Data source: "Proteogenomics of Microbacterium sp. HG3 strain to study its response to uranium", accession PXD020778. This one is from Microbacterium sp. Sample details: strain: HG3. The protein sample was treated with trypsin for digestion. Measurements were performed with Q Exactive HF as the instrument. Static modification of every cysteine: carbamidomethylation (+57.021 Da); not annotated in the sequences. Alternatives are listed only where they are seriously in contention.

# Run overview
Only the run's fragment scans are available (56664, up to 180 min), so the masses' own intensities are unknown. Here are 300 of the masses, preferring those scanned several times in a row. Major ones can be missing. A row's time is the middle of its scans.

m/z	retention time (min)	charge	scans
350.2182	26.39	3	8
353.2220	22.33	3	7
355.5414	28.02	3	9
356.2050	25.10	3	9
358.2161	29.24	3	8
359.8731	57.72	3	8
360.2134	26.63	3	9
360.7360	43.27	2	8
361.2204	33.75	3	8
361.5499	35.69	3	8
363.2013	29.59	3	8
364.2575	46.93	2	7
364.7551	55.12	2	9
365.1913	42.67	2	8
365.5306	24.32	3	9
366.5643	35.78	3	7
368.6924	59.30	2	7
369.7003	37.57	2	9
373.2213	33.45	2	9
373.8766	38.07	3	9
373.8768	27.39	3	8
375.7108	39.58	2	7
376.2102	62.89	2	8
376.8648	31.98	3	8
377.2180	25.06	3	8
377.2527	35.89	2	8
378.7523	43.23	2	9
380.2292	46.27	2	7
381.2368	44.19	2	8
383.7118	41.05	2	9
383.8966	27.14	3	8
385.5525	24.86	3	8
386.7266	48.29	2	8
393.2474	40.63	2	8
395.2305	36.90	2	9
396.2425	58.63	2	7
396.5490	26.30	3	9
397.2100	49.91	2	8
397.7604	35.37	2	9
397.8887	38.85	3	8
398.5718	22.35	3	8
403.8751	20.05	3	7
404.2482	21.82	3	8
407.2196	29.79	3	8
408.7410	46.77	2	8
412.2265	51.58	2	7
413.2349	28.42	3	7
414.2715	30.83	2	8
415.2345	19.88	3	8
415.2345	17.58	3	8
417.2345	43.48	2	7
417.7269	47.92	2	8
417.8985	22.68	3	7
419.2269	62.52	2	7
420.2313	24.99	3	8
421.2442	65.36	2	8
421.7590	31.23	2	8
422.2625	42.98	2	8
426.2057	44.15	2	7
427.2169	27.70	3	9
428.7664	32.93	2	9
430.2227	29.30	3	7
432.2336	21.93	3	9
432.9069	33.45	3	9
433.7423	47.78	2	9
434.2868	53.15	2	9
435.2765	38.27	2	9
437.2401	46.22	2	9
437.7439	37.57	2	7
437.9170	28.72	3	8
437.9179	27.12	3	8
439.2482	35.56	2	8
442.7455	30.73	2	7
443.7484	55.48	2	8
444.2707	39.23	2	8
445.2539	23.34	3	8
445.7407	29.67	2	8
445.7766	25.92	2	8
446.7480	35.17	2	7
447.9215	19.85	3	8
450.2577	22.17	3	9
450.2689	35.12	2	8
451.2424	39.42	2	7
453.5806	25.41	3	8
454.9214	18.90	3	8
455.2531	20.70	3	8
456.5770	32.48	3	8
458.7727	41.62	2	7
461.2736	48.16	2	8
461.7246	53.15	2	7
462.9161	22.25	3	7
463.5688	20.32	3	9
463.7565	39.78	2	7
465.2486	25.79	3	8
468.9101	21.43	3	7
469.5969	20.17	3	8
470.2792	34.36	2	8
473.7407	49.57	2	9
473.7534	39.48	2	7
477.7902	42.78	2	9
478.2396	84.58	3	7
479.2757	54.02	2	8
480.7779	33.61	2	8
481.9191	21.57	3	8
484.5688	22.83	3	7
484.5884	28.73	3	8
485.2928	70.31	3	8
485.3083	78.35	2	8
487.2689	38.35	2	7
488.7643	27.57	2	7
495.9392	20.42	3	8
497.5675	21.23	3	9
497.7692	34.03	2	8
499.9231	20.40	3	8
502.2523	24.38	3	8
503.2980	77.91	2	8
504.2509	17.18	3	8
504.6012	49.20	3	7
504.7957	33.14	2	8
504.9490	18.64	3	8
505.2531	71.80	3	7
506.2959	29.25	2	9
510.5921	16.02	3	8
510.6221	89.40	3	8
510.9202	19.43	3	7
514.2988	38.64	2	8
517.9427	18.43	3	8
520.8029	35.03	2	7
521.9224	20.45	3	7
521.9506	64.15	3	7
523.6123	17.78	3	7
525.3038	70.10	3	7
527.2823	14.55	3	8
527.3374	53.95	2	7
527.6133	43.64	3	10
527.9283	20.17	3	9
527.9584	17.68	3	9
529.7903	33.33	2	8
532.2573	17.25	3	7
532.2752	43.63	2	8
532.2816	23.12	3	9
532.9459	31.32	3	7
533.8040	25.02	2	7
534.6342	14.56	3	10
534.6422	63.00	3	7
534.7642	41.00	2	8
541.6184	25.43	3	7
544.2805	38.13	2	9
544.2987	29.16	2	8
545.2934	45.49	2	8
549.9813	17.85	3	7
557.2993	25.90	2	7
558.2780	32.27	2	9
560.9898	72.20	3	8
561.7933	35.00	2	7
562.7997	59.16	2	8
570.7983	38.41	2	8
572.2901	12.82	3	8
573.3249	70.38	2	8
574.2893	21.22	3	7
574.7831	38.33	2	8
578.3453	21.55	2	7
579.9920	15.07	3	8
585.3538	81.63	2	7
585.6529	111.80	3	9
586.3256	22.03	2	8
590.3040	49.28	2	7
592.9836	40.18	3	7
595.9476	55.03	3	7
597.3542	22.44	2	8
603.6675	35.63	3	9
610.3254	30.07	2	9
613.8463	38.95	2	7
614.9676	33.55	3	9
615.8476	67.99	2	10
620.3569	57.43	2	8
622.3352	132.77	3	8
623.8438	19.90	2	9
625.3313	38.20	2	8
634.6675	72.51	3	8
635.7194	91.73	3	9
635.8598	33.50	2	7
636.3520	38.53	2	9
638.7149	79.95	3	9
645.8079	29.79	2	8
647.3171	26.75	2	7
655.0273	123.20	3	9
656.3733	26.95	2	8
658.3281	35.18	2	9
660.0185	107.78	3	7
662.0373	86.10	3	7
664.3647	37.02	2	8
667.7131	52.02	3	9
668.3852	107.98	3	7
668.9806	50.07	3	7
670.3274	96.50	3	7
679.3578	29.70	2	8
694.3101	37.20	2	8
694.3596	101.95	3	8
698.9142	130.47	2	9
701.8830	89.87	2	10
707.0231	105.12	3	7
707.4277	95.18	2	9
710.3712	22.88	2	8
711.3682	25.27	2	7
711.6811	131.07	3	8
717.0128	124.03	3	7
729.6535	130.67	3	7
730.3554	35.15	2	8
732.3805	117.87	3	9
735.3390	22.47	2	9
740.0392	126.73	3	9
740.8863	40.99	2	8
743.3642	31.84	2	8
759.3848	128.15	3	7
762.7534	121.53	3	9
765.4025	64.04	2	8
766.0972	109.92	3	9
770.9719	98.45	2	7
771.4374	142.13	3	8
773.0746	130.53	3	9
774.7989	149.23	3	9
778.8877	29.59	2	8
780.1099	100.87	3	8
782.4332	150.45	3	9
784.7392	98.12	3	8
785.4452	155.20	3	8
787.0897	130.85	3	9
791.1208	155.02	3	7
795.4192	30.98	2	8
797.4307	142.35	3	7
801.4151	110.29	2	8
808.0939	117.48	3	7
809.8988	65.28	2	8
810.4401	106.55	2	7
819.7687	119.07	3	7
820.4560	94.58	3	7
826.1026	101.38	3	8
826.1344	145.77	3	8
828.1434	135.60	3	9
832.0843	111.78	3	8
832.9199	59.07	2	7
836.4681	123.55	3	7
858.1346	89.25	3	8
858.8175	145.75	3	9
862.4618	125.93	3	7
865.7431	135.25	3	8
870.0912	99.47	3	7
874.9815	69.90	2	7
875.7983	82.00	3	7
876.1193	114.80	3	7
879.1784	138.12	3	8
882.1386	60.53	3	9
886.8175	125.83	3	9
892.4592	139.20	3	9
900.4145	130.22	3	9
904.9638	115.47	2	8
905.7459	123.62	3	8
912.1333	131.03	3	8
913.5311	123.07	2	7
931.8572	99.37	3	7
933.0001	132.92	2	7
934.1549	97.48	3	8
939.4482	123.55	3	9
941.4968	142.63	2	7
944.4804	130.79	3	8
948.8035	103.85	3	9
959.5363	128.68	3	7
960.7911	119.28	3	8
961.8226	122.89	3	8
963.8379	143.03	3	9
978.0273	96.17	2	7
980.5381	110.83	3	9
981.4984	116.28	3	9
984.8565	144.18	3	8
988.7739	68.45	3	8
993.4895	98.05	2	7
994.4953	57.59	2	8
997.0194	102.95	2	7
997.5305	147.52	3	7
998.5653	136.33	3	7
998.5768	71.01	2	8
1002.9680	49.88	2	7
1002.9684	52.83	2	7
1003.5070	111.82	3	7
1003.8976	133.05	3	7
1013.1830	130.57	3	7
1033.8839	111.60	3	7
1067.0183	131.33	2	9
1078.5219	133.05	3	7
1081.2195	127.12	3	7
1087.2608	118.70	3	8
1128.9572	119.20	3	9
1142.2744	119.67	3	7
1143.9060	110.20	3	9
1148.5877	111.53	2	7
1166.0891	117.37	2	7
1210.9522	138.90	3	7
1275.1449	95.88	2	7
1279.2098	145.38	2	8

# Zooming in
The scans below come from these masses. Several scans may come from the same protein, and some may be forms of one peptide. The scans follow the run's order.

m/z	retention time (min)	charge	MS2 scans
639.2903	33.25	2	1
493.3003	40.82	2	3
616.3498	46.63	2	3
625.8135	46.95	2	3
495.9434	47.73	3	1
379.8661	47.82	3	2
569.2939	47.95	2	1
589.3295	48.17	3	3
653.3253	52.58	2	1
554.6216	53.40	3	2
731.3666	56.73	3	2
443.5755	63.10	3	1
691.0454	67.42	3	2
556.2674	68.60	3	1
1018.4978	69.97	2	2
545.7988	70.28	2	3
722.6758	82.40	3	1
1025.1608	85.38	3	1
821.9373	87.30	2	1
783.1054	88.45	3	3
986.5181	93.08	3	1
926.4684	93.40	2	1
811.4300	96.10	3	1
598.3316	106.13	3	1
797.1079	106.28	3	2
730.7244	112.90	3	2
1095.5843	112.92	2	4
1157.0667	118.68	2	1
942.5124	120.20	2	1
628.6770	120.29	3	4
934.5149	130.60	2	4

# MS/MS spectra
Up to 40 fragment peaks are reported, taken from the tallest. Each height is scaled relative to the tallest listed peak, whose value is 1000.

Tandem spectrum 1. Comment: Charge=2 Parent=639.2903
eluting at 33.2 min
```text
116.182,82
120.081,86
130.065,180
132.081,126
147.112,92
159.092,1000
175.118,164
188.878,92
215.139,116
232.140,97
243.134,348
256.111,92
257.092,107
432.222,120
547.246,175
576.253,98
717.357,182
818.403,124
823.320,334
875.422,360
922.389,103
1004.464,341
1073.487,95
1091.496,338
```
Top hit: WSEGTGLDAEGR
Est. probability: 99%
Peak labels:
- 159.092: W immonium
- 175.118: y(1)
- 232.140: y(2)
- 256.111: b(2)-H2O
- 432.222: y(4)
- 547.246: y(5)
- 717.357: y(7)
- 818.403: y(8)
- 875.422: y(9)
- 1004.464: y(10)
- 1073.487: y(11)-H2O
- 1091.496: y(11)

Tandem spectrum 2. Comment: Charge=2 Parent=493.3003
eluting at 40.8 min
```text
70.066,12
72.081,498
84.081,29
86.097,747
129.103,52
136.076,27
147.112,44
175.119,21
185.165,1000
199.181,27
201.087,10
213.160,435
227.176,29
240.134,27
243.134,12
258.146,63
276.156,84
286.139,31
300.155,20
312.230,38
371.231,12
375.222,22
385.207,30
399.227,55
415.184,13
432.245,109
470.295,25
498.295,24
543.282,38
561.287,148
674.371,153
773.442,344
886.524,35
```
Top hit: VIVIEGVEK
Est. probability: 99%
Peak labels:
- 72.081: V immonium
- 84.081: K-NH3 immonium
- 86.097: L/I immonium
- 129.103: y(1)-H2O
- 147.112: y(1)
- 185.165: a(2)
- 213.160: b(2)
- 243.134: internal IE
- 258.146: y(2)-H2O
- 276.156: y(2)
- 286.139: internal EGV
- 300.155: internal IEG
- 312.230: b(3)
- 375.222: y(3)
- 399.227: internal VIEG
- 415.184: internal EGVE
- 432.245: y(4)
- 543.282: y(5)-H2O
- 561.287: y(5)
- 674.371: y(6)
- 773.442: y(7)
- 886.524: y(8)

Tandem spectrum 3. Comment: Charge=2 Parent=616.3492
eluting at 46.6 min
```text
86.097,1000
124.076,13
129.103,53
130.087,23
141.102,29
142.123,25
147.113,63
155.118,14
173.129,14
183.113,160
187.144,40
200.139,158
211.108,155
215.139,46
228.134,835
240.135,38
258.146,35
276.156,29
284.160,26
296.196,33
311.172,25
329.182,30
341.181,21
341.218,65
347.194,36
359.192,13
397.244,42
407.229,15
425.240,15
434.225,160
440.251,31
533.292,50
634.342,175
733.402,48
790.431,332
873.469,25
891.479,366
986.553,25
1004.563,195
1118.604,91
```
Top hit: INLTGVTVSAEK
Est. probability: 99%
Peak labels:
- 86.097: L/I immonium
- 129.103: y(1)-H2O
- 130.087: y(1)-NH3
- 147.113: y(1)
- 187.144: internal LT-CO
- 200.139: a(2)
- 211.108: b(2)-NH3
- 215.139: internal LT
- 228.134: b(2)
- 258.146: y(2)-H2O
- 276.156: y(2)
- 329.182: y(3)-H2O
- 341.218: b(3)
- 347.194: y(3)
- 359.192: internal TGVT
- 425.240: b(4)-NH3
- 434.225: y(4)
- 533.292: y(5)
- 634.342: y(6)
- 790.431: y(8)
- 873.469: y(9)-H2O
- 891.479: y(9)
- 986.553: y(10)-H2O
- 1004.563: y(10)
- 1118.604: y(11)

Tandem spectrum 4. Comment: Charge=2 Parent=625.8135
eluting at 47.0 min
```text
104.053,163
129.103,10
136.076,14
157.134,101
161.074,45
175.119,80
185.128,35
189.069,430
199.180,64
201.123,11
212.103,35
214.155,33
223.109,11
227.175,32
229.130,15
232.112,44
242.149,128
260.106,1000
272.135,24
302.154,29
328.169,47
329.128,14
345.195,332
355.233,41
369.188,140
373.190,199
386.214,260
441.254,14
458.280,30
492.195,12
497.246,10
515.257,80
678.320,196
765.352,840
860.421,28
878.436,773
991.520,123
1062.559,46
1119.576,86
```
Top hit: MGAIISYEPNR
Est. probability: 99%
Peak labels:
- 104.053: M immonium
- 136.076: Y immonium
- 157.134: internal AI-CO
- 161.074: a(2)
- 175.119: y(1)
- 185.128: internal AI
- 189.069: b(2)
- 199.180: internal II-CO
- 201.123: internal IS
- 212.103: internal PN
- 227.175: internal II
- 232.112: a(3)
- 242.149: internal GAI
- 260.106: b(3)
- 272.135: y(2)-NH3
- 345.195: a(4)
- 355.233: internal GAII
- 369.188: y(3)-NH3
- 373.190: b(4)
- 386.214: y(3)
- 497.246: y(4)-H2O
- 515.257: y(4)
- 678.320: y(5)
- 765.352: y(6)
- 860.421: y(7)-H2O
- 878.436: y(7)
- 991.520: y(8)
- 1062.559: y(9)
- 1119.576: y(10)

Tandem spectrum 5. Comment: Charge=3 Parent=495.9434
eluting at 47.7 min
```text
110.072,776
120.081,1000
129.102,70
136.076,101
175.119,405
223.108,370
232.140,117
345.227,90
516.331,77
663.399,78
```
Top hit: RVLFFPDQHLGR picked at isotope +1
Est. probability: 90%
Peak labels:
- 110.072: H immonium
- 120.081: b(2)-NH3++
- 175.119: y(1)
- 232.140: y(2)
- 345.227: y(3)
- 516.331: b(4)
- 663.399: b(5)

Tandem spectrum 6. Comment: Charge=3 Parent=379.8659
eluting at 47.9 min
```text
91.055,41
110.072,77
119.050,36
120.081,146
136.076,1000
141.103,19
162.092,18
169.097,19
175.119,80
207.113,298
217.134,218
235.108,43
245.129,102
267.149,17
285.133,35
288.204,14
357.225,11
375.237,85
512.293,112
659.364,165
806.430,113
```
Top hit: YAPFFHSLR
Est. probability: 99%
Peak labels:
- 110.072: H immonium
- 120.081: F immonium
- 136.076: Y immonium
- 141.103: internal AP-CO
- 169.097: internal AP
- 175.119: y(1)
- 207.113: a(2)
- 217.134: internal PF-CO
- 235.108: b(2)
- 245.129: internal PF
- 285.133: internal FH
- 288.204: y(2)
- 357.225: y(3)-H2O
- 375.237: y(3)
- 512.293: y(4)
- 659.364: y(5)
- 806.430: y(6)

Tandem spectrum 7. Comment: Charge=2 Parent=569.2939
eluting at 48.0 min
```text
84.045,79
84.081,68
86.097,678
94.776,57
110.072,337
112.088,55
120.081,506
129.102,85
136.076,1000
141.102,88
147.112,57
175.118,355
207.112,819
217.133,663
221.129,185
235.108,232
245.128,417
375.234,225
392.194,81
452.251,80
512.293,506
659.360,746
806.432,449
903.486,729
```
The same neutral mass as scan 6, at another charge and at about the same time. Recurring here: scan 6's b(2), y(1), y(3), y(4), y(5) and y(6).
Top hit: YAPFFHSLR
Est. probability: 99%
Peak labels:
- 86.097: L/I immonium
- 110.072: H immonium
- 112.088: R-NH3 immonium
- 120.081: F immonium
- 136.076: Y immonium
- 175.118: y(1)
- 207.112: a(2)
- 217.133: internal PF-CO
- 235.108: b(2)
- 245.128: internal PF
- 375.234: y(3)
- 392.194: internal PFF
- 452.251: y(7)++
- 512.293: y(4)
- 659.360: y(5)
- 806.432: y(6)
- 903.486: y(7)

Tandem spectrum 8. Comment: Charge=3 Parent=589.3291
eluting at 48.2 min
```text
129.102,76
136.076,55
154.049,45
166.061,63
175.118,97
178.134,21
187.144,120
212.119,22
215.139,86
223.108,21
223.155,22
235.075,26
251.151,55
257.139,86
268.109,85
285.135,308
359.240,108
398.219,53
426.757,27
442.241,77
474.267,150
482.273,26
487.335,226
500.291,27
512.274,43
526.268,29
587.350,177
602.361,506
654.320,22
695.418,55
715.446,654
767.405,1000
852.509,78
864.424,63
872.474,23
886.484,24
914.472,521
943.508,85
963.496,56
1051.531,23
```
Top hit: IGDRPIDFHLDALRK
Est. probability: 90%
Peak labels:
- 129.102: y(1)-H2O
- 223.155: internal HL-CO
- 251.151: internal HL
- 257.139: internal FH-CO
- 285.135: internal FH
- 398.219: internal FHL
- 426.757: y(7)++
- 442.241: b(4)
- 482.273: internal DRPI
- 487.335: y(4)
- 500.291: y(8)++
- 526.268: b(9)++
- 602.361: y(5)
- 715.446: y(6)
- 767.405: b(7)
- 852.509: y(7)
- 914.472: b(8)
- 1051.531: b(9)

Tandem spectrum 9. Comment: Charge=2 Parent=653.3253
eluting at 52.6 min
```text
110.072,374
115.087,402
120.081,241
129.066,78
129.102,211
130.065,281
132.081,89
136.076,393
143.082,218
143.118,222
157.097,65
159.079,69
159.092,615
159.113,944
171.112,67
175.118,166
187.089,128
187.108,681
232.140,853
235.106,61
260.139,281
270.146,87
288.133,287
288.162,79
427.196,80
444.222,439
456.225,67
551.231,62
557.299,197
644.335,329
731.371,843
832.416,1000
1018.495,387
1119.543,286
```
Top hit: SVTWTSSLPDGR
Est. probability: 99%
Peak labels:
- 159.092: W immonium
- 159.113: a(2)
- 175.118: y(1)
- 187.108: b(2)
- 232.140: y(2)
- 260.139: internal TW-CO
- 270.146: b(3)-H2O
- 288.133: internal TW
- 427.196: y(4)-NH3
- 444.222: y(4)
- 456.225: b(4)-H2O
- 557.299: y(5)
- 644.335: y(6)
- 731.371: y(7)
- 832.416: y(8)
- 1018.495: y(9)
- 1119.543: y(10)

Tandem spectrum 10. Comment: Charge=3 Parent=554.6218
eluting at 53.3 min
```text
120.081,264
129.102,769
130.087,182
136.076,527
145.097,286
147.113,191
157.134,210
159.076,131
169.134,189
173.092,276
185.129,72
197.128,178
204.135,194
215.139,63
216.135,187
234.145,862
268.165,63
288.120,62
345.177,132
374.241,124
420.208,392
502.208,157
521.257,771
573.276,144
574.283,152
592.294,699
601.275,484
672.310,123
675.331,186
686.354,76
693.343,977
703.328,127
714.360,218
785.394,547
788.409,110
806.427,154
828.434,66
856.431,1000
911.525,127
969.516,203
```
Top hit: GGYSHVIAALTATGESK
Est. probability: 99%
Peak labels:
- 129.102: y(1)-H2O
- 130.087: y(1)-NH3
- 136.076: Y immonium
- 147.113: y(1)
- 157.134: internal IA-CO
- 159.076: internal TG
- 173.092: y(3)-H2O++
- 185.129: internal IA
- 197.128: internal LT-H2O
- 215.139: internal LT
- 216.135: y(2)-H2O
- 234.145: y(2)
- 288.120: internal TGE
- 345.177: y(3)-H2O
- 420.208: y(4)
- 502.208: b(5)
- 521.257: y(5)
- 573.276: a(6)
- 574.283: y(6)-H2O
- 592.294: y(6)
- 601.275: b(6)
- 675.331: y(7)-H2O
- 693.343: y(7)
- 714.360: b(7)
- 785.394: b(8)
- 788.409: y(8)-H2O
- 806.427: y(8)
- 828.434: a(9)
- 856.431: b(9)
- 969.516: b(10)

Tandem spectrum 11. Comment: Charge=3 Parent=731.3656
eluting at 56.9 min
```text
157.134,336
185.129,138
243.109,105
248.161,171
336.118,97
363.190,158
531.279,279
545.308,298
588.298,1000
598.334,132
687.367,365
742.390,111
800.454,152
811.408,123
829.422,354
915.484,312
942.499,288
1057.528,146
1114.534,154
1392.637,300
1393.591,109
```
Top hit: RQALESGSIDGYDLVGPADTK
Est. probability: 99%
Peak labels:
- 157.134: internal AL-CO
- 185.129: internal AL
- 248.161: y(2)
- 336.118: internal DGY
- 363.190: y(3)
- 531.279: y(5)
- 588.298: y(6)
- 598.334: b(5)
- 687.367: y(7)
- 742.390: b(7)
- 800.454: y(8)
- 811.408: b(8)-H2O
- 829.422: b(8)
- 915.484: y(9)
- 942.499: b(9)
- 1057.528: b(10)
- 1114.534: b(11)
- 1392.637: b(13)

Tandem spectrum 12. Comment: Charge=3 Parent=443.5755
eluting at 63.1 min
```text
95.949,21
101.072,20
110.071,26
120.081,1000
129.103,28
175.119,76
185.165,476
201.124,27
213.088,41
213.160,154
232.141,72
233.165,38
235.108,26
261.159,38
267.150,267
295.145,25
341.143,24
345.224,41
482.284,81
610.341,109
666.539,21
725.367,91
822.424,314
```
Top hit: VLFFPDQHLGR
Est. probability: 99%
Peak labels:
- 101.072: Q immonium
- 110.071: H immonium
- 120.081: F immonium
- 175.119: y(1)
- 185.165: a(2)
- 213.088: internal PD
- 213.160: b(2)
- 232.141: y(2)
- 233.165: internal LF-CO
- 261.159: internal LF
- 267.150: internal FF-CO
- 295.145: internal FF
- 341.143: internal PDQ
- 345.224: y(3)
- 482.284: y(4)
- 610.341: y(5)
- 725.367: y(6)
- 822.424: y(7)

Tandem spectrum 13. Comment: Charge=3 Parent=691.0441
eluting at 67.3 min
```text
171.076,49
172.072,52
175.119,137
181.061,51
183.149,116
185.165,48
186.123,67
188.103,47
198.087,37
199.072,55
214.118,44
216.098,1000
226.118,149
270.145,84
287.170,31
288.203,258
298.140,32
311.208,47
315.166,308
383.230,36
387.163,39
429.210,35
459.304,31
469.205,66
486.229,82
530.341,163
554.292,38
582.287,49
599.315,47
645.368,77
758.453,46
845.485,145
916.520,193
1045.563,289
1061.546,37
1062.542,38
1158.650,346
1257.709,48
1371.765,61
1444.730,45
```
Top hit: TNVLGSQNVIEASIDAGVKR
Est. probability: 99%
Peak labels:
- 175.119: y(1)
- 186.123: internal NV-CO
- 188.103: a(2)
- 198.087: b(2)-H2O
- 199.072: b(2)-NH3
- 214.118: internal NV
- 216.098: b(2)
- 287.170: a(3)
- 298.140: b(3)-NH3
- 315.166: b(3)
- 387.163: internal GSQN
- 429.210: internal SQNV
- 459.304: y(4)
- 530.341: y(5)
- 554.292: b(6)-H2O
- 645.368: y(6)
- 758.453: y(7)
- 845.485: y(8)
- 916.520: y(9)
- 1045.563: y(10)
- 1158.650: y(11)
- 1257.709: y(12)
- 1371.765: y(13)

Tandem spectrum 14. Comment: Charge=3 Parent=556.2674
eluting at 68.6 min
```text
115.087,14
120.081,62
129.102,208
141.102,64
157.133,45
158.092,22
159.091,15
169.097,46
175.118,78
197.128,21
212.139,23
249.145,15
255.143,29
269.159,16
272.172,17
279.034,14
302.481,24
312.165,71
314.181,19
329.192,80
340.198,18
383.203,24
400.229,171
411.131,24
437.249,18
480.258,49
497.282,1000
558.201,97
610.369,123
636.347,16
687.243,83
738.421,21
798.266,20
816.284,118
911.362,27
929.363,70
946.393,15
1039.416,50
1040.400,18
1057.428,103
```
Top hit: not identified

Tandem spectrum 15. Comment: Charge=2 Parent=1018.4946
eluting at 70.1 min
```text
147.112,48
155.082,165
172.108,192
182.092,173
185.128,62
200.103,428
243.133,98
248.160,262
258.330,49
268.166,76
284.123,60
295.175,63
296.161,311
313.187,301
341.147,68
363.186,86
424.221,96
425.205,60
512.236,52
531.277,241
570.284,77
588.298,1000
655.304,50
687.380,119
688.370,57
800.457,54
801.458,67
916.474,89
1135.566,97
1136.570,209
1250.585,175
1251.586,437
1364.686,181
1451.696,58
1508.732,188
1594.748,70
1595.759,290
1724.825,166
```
Against scan 11, the neutral mass is about 156.10 Da lighter. Recurring here: scan 11's y(2), y(3), y(5), y(6) and y(8).
Top hit: QALESGSIDGYDLVGPADTK
Est. probability: 99%
Peak labels:
- 147.112: y(1)
- 155.082: internal GP
- 172.108: a(2)
- 182.092: b(2)-H2O
- 185.128: internal AL
- 200.103: b(2)
- 243.133: internal LE
- 248.160: y(2)
- 284.123: internal PAD
- 295.175: b(3)-H2O
- 296.161: b(3)-NH3
- 313.187: b(3)
- 341.147: internal GPAD
- 363.186: y(3)
- 424.221: b(4)-H2O
- 425.205: b(4)-NH3
- 512.236: b(5)-NH3
- 531.277: y(5)
- 570.284: y(6)-H2O
- 588.298: y(6)
- 655.304: b(7)-H2O
- 800.457: y(8)
- 1135.566: y(11)
- 1250.585: y(12)
- 1594.748: y(16)

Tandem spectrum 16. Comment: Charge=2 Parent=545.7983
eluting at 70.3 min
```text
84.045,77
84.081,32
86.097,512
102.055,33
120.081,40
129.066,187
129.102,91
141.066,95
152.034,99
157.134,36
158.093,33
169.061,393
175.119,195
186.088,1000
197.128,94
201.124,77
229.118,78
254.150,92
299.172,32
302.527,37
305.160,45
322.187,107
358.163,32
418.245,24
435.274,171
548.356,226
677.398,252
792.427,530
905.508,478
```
Top hit: GQIDEIIFR
Est. probability: 99%
Peak labels:
- 84.045: E-H2O immonium
- 86.097: L/I immonium
- 102.055: E immonium
- 120.081: F immonium
- 158.093: a(2)
- 169.061: b(2)-NH3
- 175.119: y(1)
- 186.088: b(2)
- 201.124: internal ID-CO
- 229.118: internal ID
- 299.172: b(3)
- 305.160: y(2)-NH3
- 322.187: y(2)
- 358.163: internal IDE
- 418.245: y(3)-NH3
- 435.274: y(3)
- 548.356: y(4)
- 677.398: y(5)
- 792.427: y(6)
- 905.508: y(7)

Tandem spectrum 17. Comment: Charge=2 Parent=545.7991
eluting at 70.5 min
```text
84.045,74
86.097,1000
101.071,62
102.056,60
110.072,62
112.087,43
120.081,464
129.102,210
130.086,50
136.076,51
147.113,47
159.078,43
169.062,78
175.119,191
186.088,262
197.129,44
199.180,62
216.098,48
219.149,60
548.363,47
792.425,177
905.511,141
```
Same precursor as scan 16 and at about the same time. Shared peaks include scan 16's b(2), y(1), y(6) and y(7).
Top hit: GQIDEIIFR
Est. probability: 99%
Peak labels:
- 84.045: E-H2O immonium
- 86.097: L/I immonium
- 101.071: Q immonium
- 102.056: E immonium
- 112.087: R-NH3 immonium
- 120.081: F immonium
- 169.062: b(2)-NH3
- 175.119: y(1)
- 186.088: b(2)
- 792.425: y(6)
- 905.511: y(7)

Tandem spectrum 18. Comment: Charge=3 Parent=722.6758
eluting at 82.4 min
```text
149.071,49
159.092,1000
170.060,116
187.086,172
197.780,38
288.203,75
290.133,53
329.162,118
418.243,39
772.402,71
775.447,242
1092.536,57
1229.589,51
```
Top hit: AAWMTATGFHSDDPFLSGVR
Est. probability: 90%
Peak labels:
- 159.092: W immonium
- 329.162: b(3)
- 418.243: y(4)
- 775.447: y(7)
- 1092.536: y(10)
- 1229.589: y(11)

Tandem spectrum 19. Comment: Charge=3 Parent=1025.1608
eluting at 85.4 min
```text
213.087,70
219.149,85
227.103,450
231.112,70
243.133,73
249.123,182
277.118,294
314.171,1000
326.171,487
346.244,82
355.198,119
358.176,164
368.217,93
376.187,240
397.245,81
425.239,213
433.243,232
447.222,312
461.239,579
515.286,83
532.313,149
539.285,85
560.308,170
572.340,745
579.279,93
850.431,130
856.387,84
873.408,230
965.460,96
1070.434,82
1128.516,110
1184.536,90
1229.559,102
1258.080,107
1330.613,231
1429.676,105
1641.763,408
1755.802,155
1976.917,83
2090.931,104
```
Top hit: AIEFVPEVVNGYNPDVTTYDYDPEKAK
Est. probability: 99%
Peak labels:
- 213.087: internal PD
- 227.103: internal PE
- 243.133: internal IE
- 249.123: internal EF-CO
- 277.118: internal EF
- 314.171: b(3)
- 326.171: internal VPE
- 346.244: y(3)
- 355.198: internal PEK
- 358.176: internal EFV-H2O
- 376.187: internal EFV
- 425.239: internal VPEV
- 433.243: a(4)
- 461.239: b(4)
- 532.313: a(5)
- 539.285: internal PEVVN
- 560.308: b(5)
- 572.340: y(5)
- 850.431: y(7)
- 965.460: y(8)
- 1128.516: y(9)
- 1229.559: y(10)
- 1330.613: y(11)
- 1429.676: y(12)
- 1641.763: y(14)
- 1755.802: y(15)

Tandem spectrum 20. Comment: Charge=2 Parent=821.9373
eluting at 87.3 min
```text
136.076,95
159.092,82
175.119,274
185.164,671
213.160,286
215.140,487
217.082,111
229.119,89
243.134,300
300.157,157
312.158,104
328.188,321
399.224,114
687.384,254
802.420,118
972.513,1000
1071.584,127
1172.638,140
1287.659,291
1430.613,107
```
Top hit: ELLDTVGLDQALAER
Est. probability: 99%
Peak labels:
- 175.119: y(1)
- 215.140: a(2)
- 217.082: internal DT
- 229.119: internal LD
- 243.134: b(2)
- 687.384: y(6)
- 802.420: y(7)
- 972.513: y(9)
- 1071.584: y(10)
- 1172.638: y(11)
- 1287.659: y(12)

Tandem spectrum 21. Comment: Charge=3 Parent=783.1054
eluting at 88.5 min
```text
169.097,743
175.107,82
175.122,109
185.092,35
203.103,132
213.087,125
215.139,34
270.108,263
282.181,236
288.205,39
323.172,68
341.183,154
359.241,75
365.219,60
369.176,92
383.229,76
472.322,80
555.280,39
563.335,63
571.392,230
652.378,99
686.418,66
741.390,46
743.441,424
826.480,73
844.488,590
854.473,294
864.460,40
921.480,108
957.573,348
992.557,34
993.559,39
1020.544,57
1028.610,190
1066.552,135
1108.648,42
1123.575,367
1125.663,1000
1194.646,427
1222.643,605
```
Top hit: TTPVRDALPDGVPALTGDVLAIR
Est. probability: 99%
Peak labels:
- 169.097: internal PA
- 175.107: a(2)
- 185.092: b(2)-H2O
- 203.103: b(2)
- 213.087: internal PD
- 215.139: internal LT
- 270.108: internal PDG
- 282.181: internal ALP
- 288.205: y(2)
- 359.241: y(3)
- 369.176: internal PDGV
- 383.229: internal PALT
- 472.322: y(4)
- 555.280: internal PALTGD
- 563.335: y(11)++
- 571.392: y(5)
- 652.378: internal PVRDAL
- 686.418: y(6)
- 741.390: b(7)
- 743.441: y(7)
- 826.480: y(8)-H2O
- 844.488: y(8)
- 854.473: b(8)
- 957.573: y(9)
- 1028.610: y(10)
- 1066.552: b(10)
- 1123.575: b(11)
- 1125.663: y(11)
- 1194.646: a(12)
- 1222.643: b(12)

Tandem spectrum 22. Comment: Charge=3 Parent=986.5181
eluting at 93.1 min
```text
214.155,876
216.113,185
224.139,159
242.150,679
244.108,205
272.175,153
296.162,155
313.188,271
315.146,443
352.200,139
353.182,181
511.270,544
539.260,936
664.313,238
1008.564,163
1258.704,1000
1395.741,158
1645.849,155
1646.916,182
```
Top hit: QLAGWISEGAVTVSYHPVALLTASSNGTK
Est. probability: 60%
Peak labels:
- 214.155: a(2)
- 216.113: internal GW-CO
- 224.139: b(2)-H2O
- 242.150: b(2)
- 244.108: internal GW
- 296.162: b(3)-NH3
- 313.188: b(3)
- 315.146: internal AGW
- 352.200: b(4)-H2O
- 353.182: b(4)-NH3
- 539.260: b(5)-NH3
- 1258.704: y(13)
- 1395.741: y(14)
- 1645.849: y(16)

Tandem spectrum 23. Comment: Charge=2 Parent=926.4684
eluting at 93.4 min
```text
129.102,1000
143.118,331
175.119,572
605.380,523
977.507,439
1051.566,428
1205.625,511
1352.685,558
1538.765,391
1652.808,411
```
Top hit: KAGGWFDIQEDGILFR
Est. probability: 90%
Peak labels:
- 175.119: y(1)
- 605.380: y(5)
- 977.507: y(8)
- 1205.625: y(10)
- 1352.685: y(11)
- 1538.765: y(12)
- 1652.808: y(14)

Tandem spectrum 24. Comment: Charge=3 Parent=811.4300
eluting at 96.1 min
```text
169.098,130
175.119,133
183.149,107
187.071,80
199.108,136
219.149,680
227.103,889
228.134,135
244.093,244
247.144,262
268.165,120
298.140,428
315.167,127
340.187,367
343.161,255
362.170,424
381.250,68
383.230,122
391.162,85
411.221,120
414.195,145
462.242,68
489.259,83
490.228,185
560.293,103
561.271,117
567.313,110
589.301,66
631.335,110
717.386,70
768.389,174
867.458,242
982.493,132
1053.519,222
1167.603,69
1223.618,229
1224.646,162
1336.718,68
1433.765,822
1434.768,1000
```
Top hit: FVDAGVAPEIPLGLADVHAAWQR
Est. probability: 99%
Peak labels:
- 169.098: internal AP
- 175.119: y(1)
- 187.071: internal DA
- 199.108: internal PE-CO
- 219.149: a(2)
- 227.103: internal PE
- 228.134: internal AGV
- 244.093: internal DAG
- 247.144: b(2)
- 268.165: internal VAP
- 298.140: internal APE
- 340.187: internal PEI
- 343.161: internal VDAG
- 362.170: b(3)
- 381.250: internal IPLG
- 411.221: internal APEI
- 489.259: y(3)
- 490.228: b(5)
- 560.293: y(4)
- 567.313: internal PLGLAD
- 589.301: b(6)
- 631.335: y(5)
- 717.386: y(13)++
- 768.389: y(6)
- 867.458: y(7)
- 982.493: y(8)
- 1053.519: y(9)
- 1223.618: y(11)
- 1336.718: y(12)
- 1433.765: y(13)
- 1434.768: y(13) iso1

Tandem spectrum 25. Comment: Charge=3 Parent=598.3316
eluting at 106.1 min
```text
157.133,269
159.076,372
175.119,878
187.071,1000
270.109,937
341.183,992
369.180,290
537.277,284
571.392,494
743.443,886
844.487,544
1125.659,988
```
Compared with scan 21, the neutral mass is about 554.32 Da lighter. The peaks in common include scan 21's y(5), y(7), y(8) and y(11). Moved by the same mass: that scan's b(7) to 187.071 (b(2) here).
Top hit: DALPDGVPALTGDVLAIR
Est. probability: 90%
Peak labels:
- 159.076: a(2)
- 175.119: y(1)
- 187.071: b(2)
- 270.109: internal PDG
- 369.180: internal PDGV
- 571.392: y(5)
- 743.443: y(7)
- 844.487: y(8)
- 1125.659: y(11)

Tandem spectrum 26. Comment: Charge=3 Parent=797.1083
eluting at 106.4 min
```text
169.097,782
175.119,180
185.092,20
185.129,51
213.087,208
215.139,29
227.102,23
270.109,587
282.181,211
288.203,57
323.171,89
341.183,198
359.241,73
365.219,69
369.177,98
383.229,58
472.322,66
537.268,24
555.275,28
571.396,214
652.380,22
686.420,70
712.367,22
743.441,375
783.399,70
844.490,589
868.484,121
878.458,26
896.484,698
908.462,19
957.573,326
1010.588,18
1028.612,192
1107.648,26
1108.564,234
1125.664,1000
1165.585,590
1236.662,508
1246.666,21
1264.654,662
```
Compared with scan 21, this peptide measures about 42.01 Da heavier. Shared peaks include that scan's y(4), y(5), y(6), y(7), y(8), y(9), y(10) and y(11). Shifted by that mass: scan 21's b(7) to 783.399, b(8) to 896.484, b(10) to 1108.564, b(11) to 1165.585, b(12) to 1264.654.
Top hit: (+42.01)-TTPVRDALPDGVPALTGDVLAIR
Est. probability: 99%
Peak labels:
- 169.097: internal PA
- 175.119: y(1)
- 185.092: internal PD-CO
- 185.129: internal AL
- 213.087: internal PD
- 215.139: internal LT
- 227.102: b(2)-H2O
- 270.109: internal PDG
- 282.181: internal ALP
- 288.203: y(2)
- 359.241: y(3)
- 369.177: internal PDGV
- 383.229: internal PALT
- 472.322: y(4)
- 537.268: internal PDGVPA
- 555.275: internal PALTGD
- 571.396: y(5)
- 652.380: internal PVRDAL
- 686.420: y(6)
- 712.367: b(6)
- 743.441: y(7)
- 783.399: b(7)
- 844.490: y(8)
- 868.484: a(8)
- 896.484: b(8)
- 957.573: y(9)
- 1028.612: y(10)
- 1107.648: y(11)-H2O
- 1108.564: b(10)
- 1125.664: y(11)
- 1165.585: b(11)
- 1236.662: a(12)
- 1264.654: b(12)

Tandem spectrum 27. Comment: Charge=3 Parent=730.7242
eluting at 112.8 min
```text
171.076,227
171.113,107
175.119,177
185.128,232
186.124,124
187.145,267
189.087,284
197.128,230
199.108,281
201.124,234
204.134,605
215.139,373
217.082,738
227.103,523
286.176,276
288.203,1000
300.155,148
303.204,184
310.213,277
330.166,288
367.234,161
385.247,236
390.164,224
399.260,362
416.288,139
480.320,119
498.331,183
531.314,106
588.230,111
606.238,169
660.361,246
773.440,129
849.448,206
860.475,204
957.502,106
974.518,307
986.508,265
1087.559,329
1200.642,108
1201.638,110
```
Top hit: LTLAVPEYSELNSIEDLVGK
Est. probability: 99%
Peak labels:
- 186.124: y(2)-H2O
- 187.145: a(2)
- 197.128: b(2)-H2O
- 204.134: y(2)
- 215.139: b(2)
- 286.176: y(3)-NH3
- 303.204: y(3)
- 310.213: b(3)-H2O
- 385.247: internal TLAV
- 390.164: internal PEY
- 399.260: b(4)
- 416.288: y(4)
- 480.320: b(5)-H2O
- 498.331: b(5)
- 531.314: y(5)
- 606.238: internal PEYSE
- 660.361: y(6)
- 773.440: y(7)
- 860.475: y(8)
- 957.502: y(9)-NH3
- 974.518: b(9)
Likely interfering peptide: TDIADPTEFLTHFEGLDLR (3+, m/z 730.69): y(1) 175.119, b(2) 217.082, y(2) 288.203, b(3) 330.166, y(7) 849.448, y(8) 986.508, y(9) 1087.559, y(10) 1200.642

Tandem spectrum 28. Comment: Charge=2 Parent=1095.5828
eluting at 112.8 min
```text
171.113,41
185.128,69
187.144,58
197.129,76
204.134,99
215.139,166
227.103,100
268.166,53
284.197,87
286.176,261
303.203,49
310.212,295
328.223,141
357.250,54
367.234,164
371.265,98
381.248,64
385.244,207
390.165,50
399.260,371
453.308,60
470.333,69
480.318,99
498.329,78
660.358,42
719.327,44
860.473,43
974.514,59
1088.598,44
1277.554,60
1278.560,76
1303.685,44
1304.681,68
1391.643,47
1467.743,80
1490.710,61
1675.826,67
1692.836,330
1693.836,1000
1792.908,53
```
The same neutral mass as scan 27, at another charge and at about the same time. Recurring here: scan 27's b(2), b(4), b(5), b(9), y(2), y(3), y(6) and y(8).
Top hit: LTLAVPEYSELNSIEDLVGK
Est. probability: 99%
Peak labels:
- 171.113: internal AV
- 185.128: internal LA
- 187.144: a(2)
- 197.129: b(2)-H2O
- 204.134: y(2)
- 215.139: b(2)
- 227.103: internal PE
- 268.166: internal AVP
- 284.197: internal LAV
- 286.176: y(3)-NH3
- 303.203: y(3)
- 310.212: b(3)-H2O
- 328.223: b(3)
- 371.265: a(4)
- 381.248: b(4)-H2O
- 385.244: internal TLAV
- 390.165: internal PEY
- 399.260: b(4)
- 470.333: a(5)
- 480.318: b(5)-H2O
- 498.329: b(5)
- 660.358: y(6)
- 719.327: internal PEYSEL
- 860.473: y(8)
- 974.514: b(9)
- 1303.685: y(12)
- 1304.681: y(12) iso1
- 1692.836: y(15)

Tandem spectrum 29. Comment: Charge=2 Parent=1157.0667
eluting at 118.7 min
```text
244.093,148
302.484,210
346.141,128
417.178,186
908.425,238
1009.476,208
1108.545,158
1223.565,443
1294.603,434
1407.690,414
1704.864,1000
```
Top hit: DGAFFAPTVLADVTPEMNVYR
Est. probability: 90%
Peak labels:
- 244.093: b(3)
- 908.425: y(7)
- 1009.476: y(8)
- 1108.545: y(9)
- 1223.565: y(10)
- 1294.603: y(11)
- 1407.690: y(12)
- 1704.864: y(15)

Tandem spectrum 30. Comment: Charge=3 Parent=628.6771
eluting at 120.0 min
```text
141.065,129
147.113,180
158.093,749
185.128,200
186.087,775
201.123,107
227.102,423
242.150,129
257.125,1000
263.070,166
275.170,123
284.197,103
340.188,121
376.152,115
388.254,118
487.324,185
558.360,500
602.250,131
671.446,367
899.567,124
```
Top hit: NAAIEPEIM(+15.99)DLIAVLQK
Est. probability: 99%
Peak labels:
- 147.113: y(1)
- 158.093: a(2)
- 185.128: internal AI
- 186.087: b(2)
- 227.102: internal EP
- 242.150: internal LQ
- 257.125: b(3)
- 263.070: internal M(+15.99)D
- 275.170: y(2)
- 284.197: internal IAV
- 340.188: internal IEP
- 376.152: internal IM(+15.99)D
- 388.254: y(3)
- 487.324: y(4)
- 558.360: y(5)
- 602.250: internal PEIM(+15.99)D
- 671.446: y(6)

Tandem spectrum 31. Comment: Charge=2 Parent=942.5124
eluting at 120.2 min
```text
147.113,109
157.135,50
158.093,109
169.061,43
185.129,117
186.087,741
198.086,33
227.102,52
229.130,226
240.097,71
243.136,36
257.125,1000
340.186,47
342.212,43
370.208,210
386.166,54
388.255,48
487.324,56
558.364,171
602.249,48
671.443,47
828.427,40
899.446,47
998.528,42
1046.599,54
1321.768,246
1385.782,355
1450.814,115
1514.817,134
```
The same neutral mass as scan 30, in a different charge state and at about the same time. The peaks in common include that scan's b(2), b(3), y(1), y(3), y(4), y(5) and y(6).
Top hit: NAAIEPEIM(+15.99)DLIAVLQK
Est. probability: 99%
Peak labels:
- 147.113: y(1)
- 157.135: internal AI-CO
- 158.093: a(2)
- 169.061: b(2)-NH3
- 185.129: internal AI
- 186.087: b(2)
- 227.102: internal EP
- 229.130: a(3)
- 240.097: b(3)-NH3
- 243.136: internal IE
- 257.125: b(3)
- 340.186: internal IEP
- 342.212: a(4)
- 370.208: b(4)
- 388.255: y(3)
- 487.324: y(4)
- 558.364: y(5)
- 602.249: internal PEIM(+15.99)D
- 671.443: y(6)
- 1046.599: y(9)
- 1321.768: y(12)-CH4SO
- 1385.782: y(12)
- 1450.814: y(13)-CH4SO
- 1514.817: y(13)

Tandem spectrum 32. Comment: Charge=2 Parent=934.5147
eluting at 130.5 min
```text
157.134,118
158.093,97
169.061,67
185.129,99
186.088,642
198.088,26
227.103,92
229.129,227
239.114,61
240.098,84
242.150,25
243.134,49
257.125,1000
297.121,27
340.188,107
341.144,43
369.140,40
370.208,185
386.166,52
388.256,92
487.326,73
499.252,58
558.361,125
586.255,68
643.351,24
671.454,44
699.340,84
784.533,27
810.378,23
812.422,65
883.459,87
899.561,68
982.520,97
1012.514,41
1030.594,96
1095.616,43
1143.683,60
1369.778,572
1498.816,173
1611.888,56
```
Relative to scan 30, this peptide measures about 15.99 Da lighter. The peaks in common include that scan's b(2), b(3), y(3), y(4), y(5) and y(6).
Top hit: NAAIEPEIMDLIAVLQK
Est. probability: 99%
Peak labels:
- 157.134: internal AI-CO
- 158.093: a(2)
- 169.061: b(2)-NH3
- 185.129: internal AI
- 186.088: b(2)
- 227.103: internal EP
- 229.129: a(3)
- 239.114: b(3)-H2O
- 240.098: b(3)-NH3
- 242.150: internal LQ
- 243.134: internal IE
- 257.125: b(3)
- 340.188: internal IEP
- 370.208: b(4)
- 388.256: y(3)
- 487.326: y(4)
- 499.252: b(5)
- 558.361: y(5)
- 586.255: internal PEIMD
- 671.454: y(6)
- 699.340: internal PEIMDL
- 784.533: y(7)
- 899.561: y(8)
- 1030.594: y(9)
- 1143.683: y(10)
- 1369.778: y(12)
- 1498.816: y(13)
- 1611.888: y(14)

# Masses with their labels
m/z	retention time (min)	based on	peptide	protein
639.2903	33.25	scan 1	WSEGTGLDAEGR	-
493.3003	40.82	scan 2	VIVIEGVEK	murA
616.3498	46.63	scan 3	INLTGVTVSAEK	-
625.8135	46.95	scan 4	MGAIISYEPNR	murA
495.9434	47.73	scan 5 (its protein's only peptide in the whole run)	RVLFFPDQHLGR picked at isotope +1	nadA (rests on one peptide)
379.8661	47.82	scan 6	YAPFFHSLR	Glutamate-1-semialdehyde 2,1-aminomutase (A0ACD4B5E0)
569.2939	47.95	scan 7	YAPFFHSLR	Glutamate-1-semialdehyde 2,1-aminomutase (A0ACD4B5E0)
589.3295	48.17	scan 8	IGDRPIDFHLDALRK	murA
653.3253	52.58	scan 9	SVTWTSSLPDGR	-
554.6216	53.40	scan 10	GGYSHVIAALTATGESK	murA
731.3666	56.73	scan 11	RQALESGSIDGYDLVGPADTK	ABC transporter substrate-binding protein (A0ACD4B8U1)
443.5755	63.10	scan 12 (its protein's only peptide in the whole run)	VLFFPDQHLGR	nadA (rests on one peptide)
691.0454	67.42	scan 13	TNVLGSQNVIEASIDAGVKR	-
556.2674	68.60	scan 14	not assigned	-
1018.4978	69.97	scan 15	QALESGSIDGYDLVGPADTK	ABC transporter substrate-binding protein (A0ACD4B8U1)
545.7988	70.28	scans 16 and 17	GQIDEIIFR	ABC transporter substrate-binding protein (A0ACD4B8U1)
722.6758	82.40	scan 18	AAWMTATGFHSDDPFLSGVR	-
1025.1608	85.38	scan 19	AIEFVPEVVNGYNPDVTTYDYDPEKAK	ABC transporter substrate-binding protein (A0ACD4B8U1)
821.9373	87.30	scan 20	ELLDTVGLDQALAER	-
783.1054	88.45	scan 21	TTPVRDALPDGVPALTGDVLAIR	murA
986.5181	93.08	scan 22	QLAGWISEGAVTVSYHPVALLTASSNGTK (uncertain)	-
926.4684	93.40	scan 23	KAGGWFDIQEDGILFR	murA
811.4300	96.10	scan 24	FVDAGVAPEIPLGLADVHAAWQR	-
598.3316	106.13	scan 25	DALPDGVPALTGDVLAIR	murA
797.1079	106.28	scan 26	(+42.01)-TTPVRDALPDGVPALTGDVLAIR	murA
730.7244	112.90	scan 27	LTLAVPEYSELNSIEDLVGK	-
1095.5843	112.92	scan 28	LTLAVPEYSELNSIEDLVGK	-
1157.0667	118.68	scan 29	DGAFFAPTVLADVTPEMNVYR	-
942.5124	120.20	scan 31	NAAIEPEIM(+15.99)DLIAVLQK	murA
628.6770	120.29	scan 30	NAAIEPEIM(+15.99)DLIAVLQK	murA
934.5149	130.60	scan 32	NAAIEPEIMDLIAVLQK	murA

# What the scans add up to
- Scans 2, 4, 8, 10, 21, 23, 25, 26, 30, 31 and 32: 8 peptides of UDP-N-acetylglucosamine 1-carboxyvinyltransferase (murA, A0ACD4B1I0, Microbacterium maritypicum). These scans cover residues 2-24, 139-153, 207-243, 291-306 and 410-426 of its 455 residues.
- Scans 5 and 12: 2 peptides of Quinolinate synthase (nadA, A0A147EZV1, Microbacterium testaceum). These scans cover residues 246-257 of its 443 residues.
- Scans 11, 15, 16, 17 and 19: 4 peptides of ABC transporter substrate-binding protein (NMQ05_03915, A0ACD4B8U1, Microbacterium maritypicum). These scans cover residues 260-268, 277-297 and 356-382 of its 557 residues.